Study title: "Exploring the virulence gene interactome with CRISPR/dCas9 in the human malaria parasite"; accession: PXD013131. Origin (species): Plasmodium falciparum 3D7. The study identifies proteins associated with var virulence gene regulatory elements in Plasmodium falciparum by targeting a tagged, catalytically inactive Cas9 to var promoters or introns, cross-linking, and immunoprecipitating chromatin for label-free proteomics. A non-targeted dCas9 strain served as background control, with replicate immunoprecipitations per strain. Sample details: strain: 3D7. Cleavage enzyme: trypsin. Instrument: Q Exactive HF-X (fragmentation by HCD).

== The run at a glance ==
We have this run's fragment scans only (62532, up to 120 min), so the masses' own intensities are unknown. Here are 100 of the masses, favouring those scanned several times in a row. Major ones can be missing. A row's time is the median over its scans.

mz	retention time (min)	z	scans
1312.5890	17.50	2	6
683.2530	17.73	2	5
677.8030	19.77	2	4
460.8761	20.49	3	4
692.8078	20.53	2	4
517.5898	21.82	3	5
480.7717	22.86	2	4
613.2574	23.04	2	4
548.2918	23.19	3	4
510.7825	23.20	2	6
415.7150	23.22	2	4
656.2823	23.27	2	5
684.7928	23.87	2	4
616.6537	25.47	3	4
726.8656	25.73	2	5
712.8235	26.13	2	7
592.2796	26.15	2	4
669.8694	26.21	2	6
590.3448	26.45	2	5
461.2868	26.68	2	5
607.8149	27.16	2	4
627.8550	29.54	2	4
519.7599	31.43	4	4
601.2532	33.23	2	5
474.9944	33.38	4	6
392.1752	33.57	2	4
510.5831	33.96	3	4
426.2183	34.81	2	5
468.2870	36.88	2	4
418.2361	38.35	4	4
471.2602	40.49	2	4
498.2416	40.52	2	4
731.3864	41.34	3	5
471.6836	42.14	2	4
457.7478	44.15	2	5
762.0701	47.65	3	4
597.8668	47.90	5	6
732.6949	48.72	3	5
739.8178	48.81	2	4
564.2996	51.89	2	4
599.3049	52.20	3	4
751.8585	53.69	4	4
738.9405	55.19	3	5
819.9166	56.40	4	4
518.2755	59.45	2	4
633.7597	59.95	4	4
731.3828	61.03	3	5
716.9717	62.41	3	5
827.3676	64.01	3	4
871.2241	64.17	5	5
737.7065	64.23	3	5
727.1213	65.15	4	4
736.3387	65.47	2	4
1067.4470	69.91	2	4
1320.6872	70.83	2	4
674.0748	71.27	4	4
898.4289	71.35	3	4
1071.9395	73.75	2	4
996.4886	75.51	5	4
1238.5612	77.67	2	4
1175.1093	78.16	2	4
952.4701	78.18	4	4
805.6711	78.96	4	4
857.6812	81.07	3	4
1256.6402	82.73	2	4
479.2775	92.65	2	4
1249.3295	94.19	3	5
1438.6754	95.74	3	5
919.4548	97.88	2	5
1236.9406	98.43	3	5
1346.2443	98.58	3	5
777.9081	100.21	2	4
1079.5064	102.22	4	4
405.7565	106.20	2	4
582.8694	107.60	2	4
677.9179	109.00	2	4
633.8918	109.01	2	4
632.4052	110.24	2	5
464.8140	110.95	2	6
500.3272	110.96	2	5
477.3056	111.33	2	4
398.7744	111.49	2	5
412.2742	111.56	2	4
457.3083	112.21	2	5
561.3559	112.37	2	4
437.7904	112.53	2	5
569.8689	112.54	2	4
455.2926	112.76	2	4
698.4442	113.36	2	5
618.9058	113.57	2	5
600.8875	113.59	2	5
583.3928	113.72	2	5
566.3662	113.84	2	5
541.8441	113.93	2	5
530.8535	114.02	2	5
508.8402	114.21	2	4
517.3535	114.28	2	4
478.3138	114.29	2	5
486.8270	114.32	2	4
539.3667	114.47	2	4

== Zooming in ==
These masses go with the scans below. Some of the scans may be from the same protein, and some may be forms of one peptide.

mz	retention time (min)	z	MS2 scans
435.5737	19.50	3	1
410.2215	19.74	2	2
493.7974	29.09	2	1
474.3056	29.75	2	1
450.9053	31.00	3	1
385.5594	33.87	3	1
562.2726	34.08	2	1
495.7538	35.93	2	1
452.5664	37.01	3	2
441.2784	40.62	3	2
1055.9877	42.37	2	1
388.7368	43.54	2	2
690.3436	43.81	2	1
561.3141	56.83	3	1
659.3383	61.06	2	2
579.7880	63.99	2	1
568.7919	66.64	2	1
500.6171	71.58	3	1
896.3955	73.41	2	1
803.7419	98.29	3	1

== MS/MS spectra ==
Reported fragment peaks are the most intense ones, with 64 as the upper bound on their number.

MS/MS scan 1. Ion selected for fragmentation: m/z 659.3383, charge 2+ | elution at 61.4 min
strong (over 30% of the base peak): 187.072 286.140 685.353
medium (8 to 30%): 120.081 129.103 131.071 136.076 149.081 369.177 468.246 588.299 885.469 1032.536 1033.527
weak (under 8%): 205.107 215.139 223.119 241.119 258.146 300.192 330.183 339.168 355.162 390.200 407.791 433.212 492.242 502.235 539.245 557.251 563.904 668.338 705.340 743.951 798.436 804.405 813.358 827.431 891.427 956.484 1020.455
Matched peaks: 390.200 [y3 +NEK], 588.299 [y5 +PT], 685.353 [y6 +P], 798.436 [y7 +L], 885.469 [y8 +S], 1032.536 [y9 +F], 187.072 [b2 +DA], 286.140 [b3 +V], 433.212 [b4 +F], 827.431 [b8], 129.103 [y1-H2O], 502.235 [b5-H2O], 258.146 [a3], 539.245 [int(PPTNE)], 120.081 [immonium F]
Best hit: DAVFSLPPTNEK, confident, 99%

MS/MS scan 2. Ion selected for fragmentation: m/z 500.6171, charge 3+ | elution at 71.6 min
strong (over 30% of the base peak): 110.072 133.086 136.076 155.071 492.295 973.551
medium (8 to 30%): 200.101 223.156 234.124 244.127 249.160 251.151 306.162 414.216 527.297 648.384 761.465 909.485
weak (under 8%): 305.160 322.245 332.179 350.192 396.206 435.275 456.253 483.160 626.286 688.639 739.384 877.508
Matched peaks: 435.275 [y3 +FLR], 492.295 [y4 +G], 648.384 [y6 +GV], 761.465 [y7 +I], 973.551 [y9 +PD], 527.297 [b4], 739.384 [b6 +PD], 909.485 [b8 +IG], 249.160 [a2], 223.156 [int(LH-CO)], 251.151 [int(LH)], 414.216 [int(YLH)], 110.072 [immonium H], 136.076 [immonium Y]
Best hit: LYLHPDIGVGFLR, probable, 90%; alternatively LYHLPDIGVGFLR, unlikely, 5%

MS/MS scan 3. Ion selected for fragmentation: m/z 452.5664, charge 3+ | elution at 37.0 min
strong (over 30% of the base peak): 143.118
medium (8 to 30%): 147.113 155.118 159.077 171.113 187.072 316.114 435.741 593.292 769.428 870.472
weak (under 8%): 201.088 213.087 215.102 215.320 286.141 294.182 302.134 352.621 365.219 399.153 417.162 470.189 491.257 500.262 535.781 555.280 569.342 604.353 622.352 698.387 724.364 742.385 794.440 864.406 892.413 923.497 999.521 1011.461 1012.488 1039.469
Matched peaks: nothing assigned
Best hit: not identified

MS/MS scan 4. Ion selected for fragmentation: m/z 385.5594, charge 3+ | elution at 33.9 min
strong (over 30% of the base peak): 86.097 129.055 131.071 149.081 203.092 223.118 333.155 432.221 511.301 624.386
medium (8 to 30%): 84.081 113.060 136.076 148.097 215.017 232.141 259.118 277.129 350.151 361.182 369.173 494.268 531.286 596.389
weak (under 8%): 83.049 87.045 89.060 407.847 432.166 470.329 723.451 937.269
Matched peaks: 232.141 [y2 +GR], 361.182 [y3 +E], 432.221 [y4 +A], 531.286 [y5 +V], 511.301 [b5], 624.386 [b6 +I], 723.451 [b7 +V], 494.268 [b5-NH3], 596.389 [a6], 86.097 [immonium L/I]
Best hit: SRLPGIVAEGR, confident, 99%

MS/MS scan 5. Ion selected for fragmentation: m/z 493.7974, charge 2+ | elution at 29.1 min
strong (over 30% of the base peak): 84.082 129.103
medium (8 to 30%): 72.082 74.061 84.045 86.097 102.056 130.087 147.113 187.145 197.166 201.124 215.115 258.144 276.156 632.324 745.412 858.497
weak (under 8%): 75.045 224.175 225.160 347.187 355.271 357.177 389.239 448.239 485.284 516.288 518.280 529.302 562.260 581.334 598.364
Matched peaks: 147.113 [y1 +K], 276.156 [y2 +E], 389.239 [y3 +L], 518.280 [y4 +E], 632.324 [y5 +N], 745.412 [y6 +I], 858.497 [y7 +L], 355.271 [b3 +KLI], 598.364 [b5 +NE], 129.103 [y1-H2O], 130.087 [y1-NH3], 258.144 [y2-H2O], 224.175 [b2-H2O], 225.160 [b2-NH3], 581.334 [b5-NH3], 485.284 [precursor-NH3++], 357.177 [int(INE)], 84.045 [immonium E-H2O], 84.082 [immonium K-NH3], 86.097 [immonium L/I], 102.056 [immonium E]
Best hit: KLINELEK, confident, 99%

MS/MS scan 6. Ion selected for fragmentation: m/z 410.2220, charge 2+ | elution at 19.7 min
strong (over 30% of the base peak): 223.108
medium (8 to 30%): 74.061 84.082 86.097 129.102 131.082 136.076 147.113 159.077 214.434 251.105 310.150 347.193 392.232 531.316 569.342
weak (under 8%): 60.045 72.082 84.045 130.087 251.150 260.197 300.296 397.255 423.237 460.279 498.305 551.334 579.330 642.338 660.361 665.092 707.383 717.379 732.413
Matched peaks: 147.113 [y1 +K], 260.197 [y2 +L], 397.255 [y3 +H], 498.305 [y4 +T], 569.342 [y5 +A], 732.413 [y6 +Y], 251.105 [b2 +SY], 129.102 [y1-H2O], 130.087 [y1-NH3], 551.334 [y5-H2O], 60.045 [a1], 223.108 [a2], 251.150 [int(HL)], 310.150 [int(ATH)], 423.237 [int(ATHL)], 74.061 [immonium T], 84.082 [immonium K-NH3], 86.097 [immonium L/I], 136.076 [immonium Y]
Best hit: SYATHLK, confident, 99%

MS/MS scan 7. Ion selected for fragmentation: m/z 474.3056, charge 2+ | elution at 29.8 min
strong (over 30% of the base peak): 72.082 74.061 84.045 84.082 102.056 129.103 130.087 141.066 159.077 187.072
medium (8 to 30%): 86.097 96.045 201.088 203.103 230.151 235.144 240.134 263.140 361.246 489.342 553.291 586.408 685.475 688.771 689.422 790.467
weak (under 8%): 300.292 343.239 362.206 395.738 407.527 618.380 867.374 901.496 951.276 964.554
Matched peaks: 586.408 [y5], 685.475 [y6 +V], 343.239 [y6++], 263.140 [b2 +YV], 362.206 [b3 +V], 235.144 [a2], 72.082 [immonium V], 84.082 [immonium K-NH3], 86.097 [immonium L/I]
Best hit: YVVLVAKR, likely, 70%

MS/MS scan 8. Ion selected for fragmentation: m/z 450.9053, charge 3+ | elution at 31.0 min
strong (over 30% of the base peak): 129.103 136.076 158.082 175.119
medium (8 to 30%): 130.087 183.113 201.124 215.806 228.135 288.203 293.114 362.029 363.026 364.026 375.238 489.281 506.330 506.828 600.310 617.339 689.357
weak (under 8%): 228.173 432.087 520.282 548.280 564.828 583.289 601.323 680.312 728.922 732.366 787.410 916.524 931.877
Matched peaks: 175.119 [y1 +R], 288.203 [y2 +I], 375.238 [y3 +S], 489.281 [y4 +N], 617.339 [y5 +Q], 732.366 [y6 +D], 228.173 [b2 +VK], 520.282 [b4 +YE], 600.310 [y5-NH3], 136.076 [immonium Y]
Best hit: VKYEVDQNSIR, confident, 99%

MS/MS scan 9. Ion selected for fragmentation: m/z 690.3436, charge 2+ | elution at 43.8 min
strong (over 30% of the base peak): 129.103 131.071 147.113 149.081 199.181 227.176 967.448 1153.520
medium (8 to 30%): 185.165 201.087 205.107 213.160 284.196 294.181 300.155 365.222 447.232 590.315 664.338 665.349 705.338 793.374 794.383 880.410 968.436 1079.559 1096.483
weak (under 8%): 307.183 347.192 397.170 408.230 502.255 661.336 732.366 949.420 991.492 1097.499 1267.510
Matched peaks: 147.113 [y1 +K], 294.181 [y2 +F], 365.222 [y3 +A], 664.338 [y7], 793.374 [y8 +E], 880.410 [y9 +S], 967.448 [y10 +S], 1096.483 [y11 +E], 1153.520 [y12 +G], 227.176 [b2 +LL], 284.196 [b3 +G], 129.103 [y1-H2O], 949.420 [y10-H2O], 199.181 [a2], 300.155 [int(LGE)]
Best hit: LLGESSEGGANAFK, confident, 99%

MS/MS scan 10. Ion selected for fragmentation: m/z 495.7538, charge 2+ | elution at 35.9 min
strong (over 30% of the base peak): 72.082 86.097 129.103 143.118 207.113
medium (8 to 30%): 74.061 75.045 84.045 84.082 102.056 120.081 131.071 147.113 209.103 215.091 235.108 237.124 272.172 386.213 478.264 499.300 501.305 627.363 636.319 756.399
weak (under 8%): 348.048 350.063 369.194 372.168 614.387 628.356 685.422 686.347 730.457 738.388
Matched peaks: 272.172 [y2 +PR], 386.213 [y3 +N], 499.300 [y4 +L], 627.363 [y5 +Q], 756.399 [y6 +E], 235.108 [b2 +SF], 369.194 [y3-NH3], 738.388 [y6-H2O], 207.113 [a2], 84.045 [immonium E-H2O], 86.097 [immonium L/I], 102.056 [immonium E], 120.081 [immonium F]
Best hit: SFEQLNPR, confident, 99%

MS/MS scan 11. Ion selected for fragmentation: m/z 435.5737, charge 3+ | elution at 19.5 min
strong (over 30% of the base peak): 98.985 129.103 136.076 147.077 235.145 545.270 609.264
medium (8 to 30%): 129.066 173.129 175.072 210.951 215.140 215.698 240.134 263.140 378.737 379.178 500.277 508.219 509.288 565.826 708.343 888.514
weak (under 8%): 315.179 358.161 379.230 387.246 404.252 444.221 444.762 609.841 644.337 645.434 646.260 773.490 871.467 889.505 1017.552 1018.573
Matched peaks: 404.252 [y3 +KEK], 645.434 [y5 +KI], 773.490 [y6 +Q], 387.246 [y6++], 888.514 [y7 +D], 444.762 [y7++], 1017.552 [y8 +E], 509.288 [y8++], 565.826 [y9++ +L], 175.072 [b2 +SS], 129.103 [y1-H2O], 378.737 [y6-NH3++], 500.277 [y8-H2O++], 147.077 [a2], 358.161 [int(LED)]
Best hit: SSLEDQKIKEK, confident, 99%

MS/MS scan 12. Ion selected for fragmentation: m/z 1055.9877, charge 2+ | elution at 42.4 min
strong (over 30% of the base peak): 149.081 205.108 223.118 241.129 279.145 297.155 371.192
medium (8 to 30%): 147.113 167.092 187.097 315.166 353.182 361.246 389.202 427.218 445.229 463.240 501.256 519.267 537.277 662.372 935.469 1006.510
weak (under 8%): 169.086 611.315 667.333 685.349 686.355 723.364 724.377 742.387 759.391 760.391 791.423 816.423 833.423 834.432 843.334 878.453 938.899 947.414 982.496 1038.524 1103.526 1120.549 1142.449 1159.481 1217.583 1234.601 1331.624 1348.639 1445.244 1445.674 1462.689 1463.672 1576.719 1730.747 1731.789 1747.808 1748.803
Matched peaks: 147.113 [y1 +K], 361.246 [y3 +TL], 662.372 [y6 +SDV], 791.423 [y7 +E], 878.453 [y8 +S], 935.469 [y9 +G], 1006.510 [y10 +A], 1120.549 [y11 +N], 1234.601 [y12 +N], 1348.639 [y13 +N], 1462.689 [y14 +N], 1576.719 [y15 +N], 1747.808 [y17 +GN], 1103.526 [y11-NH3], 1217.583 [y12-NH3], 1331.624 [y13-NH3], 1445.674 [y14-NH3], 1730.747 [y17-NH3], 947.414 [y18-NH3++], 1159.481 [b11-NH3], 1748.803 [y17 iso1]
Best hit: SLYGNNNNNNAGSESDVTLK, probable, 90%

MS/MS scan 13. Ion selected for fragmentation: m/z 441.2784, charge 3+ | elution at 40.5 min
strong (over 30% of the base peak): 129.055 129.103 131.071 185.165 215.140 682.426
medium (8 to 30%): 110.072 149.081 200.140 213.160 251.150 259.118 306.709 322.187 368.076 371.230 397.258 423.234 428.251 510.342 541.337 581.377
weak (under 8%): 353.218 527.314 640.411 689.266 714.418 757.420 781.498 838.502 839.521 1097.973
Matched peaks: 397.258 [y3 +HIK], 510.342 [y4 +I], 581.377 [y5 +A], 682.426 [y6 +T], 781.498 [y7 +V], 371.230 [b3 +LKE], 541.337 [b5 +LG], 640.411 [b6 +V], 129.103 [y1-H2O], 353.218 [b3-H2O], 322.187 [int(AIH)], 423.234 [int(TAIH)], 428.251 [int(KELG)], 110.072 [immonium H]
Best hit: LKELGVTAIHIK, confident, 98%

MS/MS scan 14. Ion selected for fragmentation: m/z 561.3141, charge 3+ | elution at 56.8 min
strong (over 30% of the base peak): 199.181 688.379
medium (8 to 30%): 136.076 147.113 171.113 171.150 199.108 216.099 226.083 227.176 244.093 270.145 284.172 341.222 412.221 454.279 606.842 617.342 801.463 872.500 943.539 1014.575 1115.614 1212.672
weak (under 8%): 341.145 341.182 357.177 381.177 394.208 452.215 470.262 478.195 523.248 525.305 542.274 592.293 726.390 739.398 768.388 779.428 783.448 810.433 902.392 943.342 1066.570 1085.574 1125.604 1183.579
Matched peaks: 147.113 [y1 +K], 284.172 [y2 +H], 454.279 [y4 +GL], 617.342 [y5 +Y], 688.379 [y6 +A], 801.463 [y7 +I], 872.500 [y8 +A], 943.539 [y9 +A], 1014.575 [y10 +A], 1115.614 [y11 +T], 1212.672 [y12 +P], 606.842 [y12++], 227.176 [b2 +II], 341.222 [b3 +N], 470.262 [b4 +E], 739.398 [b7 +PTA], 810.433 [b8 +A], 199.181 [a2], 171.113 [int(GL)], 199.108 [int(PT)], 216.099 [int(NE-CO)], 226.083 [int(NE-H2O)], 244.093 [int(NE)], 270.145 [int(PTA)], 341.145 [int(NEP)], 341.182 [int(PTAA)], 357.177 [int(INE)], 412.221 [int(PTAAA)], 525.305 [int(PTAAAI)], 136.076 [immonium Y]
Best hit: IINEPTAAAIAYGLHK, confident, 99%

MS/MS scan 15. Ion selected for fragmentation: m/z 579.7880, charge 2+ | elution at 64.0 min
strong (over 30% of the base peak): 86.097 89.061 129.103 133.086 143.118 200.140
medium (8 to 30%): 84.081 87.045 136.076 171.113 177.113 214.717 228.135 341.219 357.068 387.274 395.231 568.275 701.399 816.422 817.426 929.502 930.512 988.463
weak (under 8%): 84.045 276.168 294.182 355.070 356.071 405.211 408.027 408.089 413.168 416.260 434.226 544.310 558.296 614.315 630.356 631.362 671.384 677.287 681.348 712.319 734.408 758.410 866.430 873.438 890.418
Matched peaks: 294.182 [y2 +FK], 395.231 [y3 +T], 558.296 [y4 +Y], 671.384 [y5 +L], 758.410 [y6 +S], 873.438 [y7 +D], 988.463 [y8 +D], 171.113 [b2 +GL], 129.103 [y1-H2O], 143.118 [a2], 84.081 [immonium K-NH3], 86.097 [immonium L/I], 136.076 [immonium Y]
Best hit: GLDDSLYTFK, confident, 99%

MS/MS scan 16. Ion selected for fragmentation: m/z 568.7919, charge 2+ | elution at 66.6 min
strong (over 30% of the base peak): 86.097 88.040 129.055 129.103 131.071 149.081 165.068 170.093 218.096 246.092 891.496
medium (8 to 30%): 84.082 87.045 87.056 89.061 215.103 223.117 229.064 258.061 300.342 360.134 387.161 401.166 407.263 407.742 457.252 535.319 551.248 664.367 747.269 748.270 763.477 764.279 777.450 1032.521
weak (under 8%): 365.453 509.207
Matched peaks: 407.263 [y3 +FLK], 535.319 [y4 +Q], 664.367 [y5 +E], 777.450 [y6 +I], 891.496 [y7 +N], 246.092 [b2 +NM], 360.134 [b3 +N], 129.103 [y1-H2O], 229.064 [b2-NH3], 87.056 [a1], 218.096 [a2], 84.082 [immonium K-NH3], 86.097 [immonium L/I]
Best hit: NMNIEQFLK, confident, 99%

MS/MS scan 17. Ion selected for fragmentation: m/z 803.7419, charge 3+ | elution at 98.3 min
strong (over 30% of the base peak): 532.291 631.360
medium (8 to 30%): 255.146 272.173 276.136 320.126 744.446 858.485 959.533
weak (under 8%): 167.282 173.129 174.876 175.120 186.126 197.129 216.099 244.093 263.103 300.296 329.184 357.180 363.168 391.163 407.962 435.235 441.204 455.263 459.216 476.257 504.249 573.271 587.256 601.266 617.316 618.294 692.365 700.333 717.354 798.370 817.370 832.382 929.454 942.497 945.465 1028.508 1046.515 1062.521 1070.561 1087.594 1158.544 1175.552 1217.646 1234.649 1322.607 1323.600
Matched peaks: nothing assigned
Best hit: no peptide assigned

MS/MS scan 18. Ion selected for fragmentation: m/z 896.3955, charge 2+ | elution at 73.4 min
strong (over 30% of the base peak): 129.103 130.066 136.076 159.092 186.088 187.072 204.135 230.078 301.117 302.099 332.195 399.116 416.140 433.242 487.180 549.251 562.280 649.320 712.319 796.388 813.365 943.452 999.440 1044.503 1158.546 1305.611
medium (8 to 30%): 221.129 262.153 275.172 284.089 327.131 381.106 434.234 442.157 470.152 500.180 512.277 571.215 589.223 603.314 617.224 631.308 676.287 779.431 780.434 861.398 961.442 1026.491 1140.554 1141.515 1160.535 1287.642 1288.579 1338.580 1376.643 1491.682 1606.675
Matched peaks: 204.135 [y2 +GK], 275.172 [y3 +A], 332.195 [y4 +G], 433.242 [y5 +T], 562.280 [y6 +E], 649.320 [y7 +S], 796.388 [y8 +F], 943.452 [y9 +F], 1044.503 [y10 +T], 1158.546 [y11 +N], 1305.611 [y12 +F], 1376.643 [y13 +A], 1491.682 [y14 +D], 186.088 [b2 +AN], 301.117 [b3 +D], 416.140 [b4 +D], 487.180 [b5 +A], 129.103 [y1-H2O], 631.308 [y7-H2O], 1026.491 [y10-H2O], 1140.554 [y11-H2O], 1141.515 [y11-NH3], 1288.579 [y12-NH3], 284.089 [b3-NH3], 399.116 [b4-NH3], 470.152 [b5-NH3], 617.224 [b6-NH3], 187.072 [int(DA)], 230.078 [int(ND)], 302.099 [int(DDA)]
Best hit: ANDDAFNTFFSETGAGK, confident, 99%

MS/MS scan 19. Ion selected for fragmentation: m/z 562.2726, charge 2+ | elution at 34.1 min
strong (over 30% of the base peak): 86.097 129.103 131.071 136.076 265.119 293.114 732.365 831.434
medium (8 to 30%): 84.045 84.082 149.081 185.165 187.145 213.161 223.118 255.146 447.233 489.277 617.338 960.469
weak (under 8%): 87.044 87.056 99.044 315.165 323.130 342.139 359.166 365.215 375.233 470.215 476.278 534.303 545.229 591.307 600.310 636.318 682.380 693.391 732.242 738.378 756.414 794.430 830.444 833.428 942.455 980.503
Compared with scan 8, the neutral mass is about 227.16 Da lighter. Shared peaks include that scan's y3, y4, y5 and y6. Shifted by that mass: scan 8's b4 to 293.114 (b2 here).
Matched peaks: 375.233 [y3 +SIR], 489.277 [y4 +N], 617.338 [y5 +Q], 732.365 [y6 +D], 831.434 [y7 +V], 960.469 [y8 +E], 293.114 [b2 +YE], 600.310 [y5-NH3], 265.119 [a2], 315.165 [int(NSI)], 84.045 [immonium E-H2O], 86.097 [immonium L/I], 87.056 [immonium N], 136.076 [immonium Y]
Best hit: YEVDQNSIR, confident, 99%

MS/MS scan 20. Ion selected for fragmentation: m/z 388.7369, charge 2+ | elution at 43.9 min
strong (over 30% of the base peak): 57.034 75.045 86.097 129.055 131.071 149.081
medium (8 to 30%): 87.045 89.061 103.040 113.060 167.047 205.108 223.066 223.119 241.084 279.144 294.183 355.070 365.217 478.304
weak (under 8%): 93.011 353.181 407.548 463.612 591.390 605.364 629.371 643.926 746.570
Matched peaks: 294.183 [y2 +FK], 365.217 [y3 +A], 478.304 [y4 +I], 591.390 [y5 +I], 86.097 [immonium L/I]
Best hit: NAIIAFK, probable, 90%

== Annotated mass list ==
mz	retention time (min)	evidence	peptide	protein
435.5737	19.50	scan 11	SSLEDQKIKEK	Heat shock 70 kDa protein (P11144)
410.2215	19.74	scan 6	SYATHLK	40S ribosomal protein S19 (Q8IFP2)
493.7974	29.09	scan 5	KLINELEK	40S ribosomal protein S7 (Q8IET7)
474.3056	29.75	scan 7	YVVLVAKR (uncertain)	40S ribosomal protein S7 (Q8IET7), if the peptide is right
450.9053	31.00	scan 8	VKYEVDQNSIR	Phosphoglycerate mutase (Q8ILZ9)
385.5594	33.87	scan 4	SRLPGIVAEGR	SERPINC1 of Bos taurus, a contaminant
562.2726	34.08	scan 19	YEVDQNSIR	Phosphoglycerate mutase (Q8ILZ9)
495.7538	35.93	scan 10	SFEQLNPR	26S proteasome regulatory subunit RPN11, putative (Q8ID28)
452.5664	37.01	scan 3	unassigned	-
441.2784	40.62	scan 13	LKELGVTAIHIK	40S ribosomal protein S11 (A0A5K1K925)
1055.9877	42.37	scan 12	SLYGNNNNNNAGSESDVTLK	RhopH2
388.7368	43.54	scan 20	NAIIAFK	Splicing factor 3B subunit 3, putative (Q8I574)
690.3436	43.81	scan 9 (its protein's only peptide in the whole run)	LLGESSEGGANAFK	aspartate--tRNA ligase (Q8I2B1) (rests on one peptide)
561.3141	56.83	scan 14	IINEPTAAAIAYGLHK	Heat shock 70 kDa protein (P11144)
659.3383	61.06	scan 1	DAVFSLPPTNEK	40S ribosomal protein S7 (Q8IET7)
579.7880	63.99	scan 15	GLDDSLYTFK	Rhoptry neck protein 5 (C0H4V4)
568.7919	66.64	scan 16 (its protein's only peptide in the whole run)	NMNIEQFLK	Importin-7, putative (C0H4L1) (rests on one peptide)
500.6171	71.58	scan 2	LYLHPDIGVGFLR	40S ribosomal protein S19 (Q8IFP2)
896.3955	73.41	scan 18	ANDDAFNTFFSETGAGK	Tubulin alpha chain (Q6ZLZ9)
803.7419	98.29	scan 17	unassigned	-

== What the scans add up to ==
- Scans 1 and 5: 2 peptides of 40S ribosomal protein S7 (PF3D7_1302800, Q8IET7). These scans cover residues 79-86 and 183-194 of its 194 residues. Scan 7 may belong here too.
- Scans 2 and 6: 2 peptides of 40S ribosomal protein S19 (PF3D7_0422400, Q8IFP2). These scans cover residues 40-46 and 87-99 of its 170 residues.
- Scans 8 and 19: 2 peptides of Phosphoglycerate mutase (PF3D7_1409600, Q8ILZ9). These scans cover residues 749-759 of its 768 residues.
- Scans 11 and 14: 2 peptides of Heat shock 70 kDa protein (P11144). These scans cover residues 184-199 and 564-574 of its 681 residues.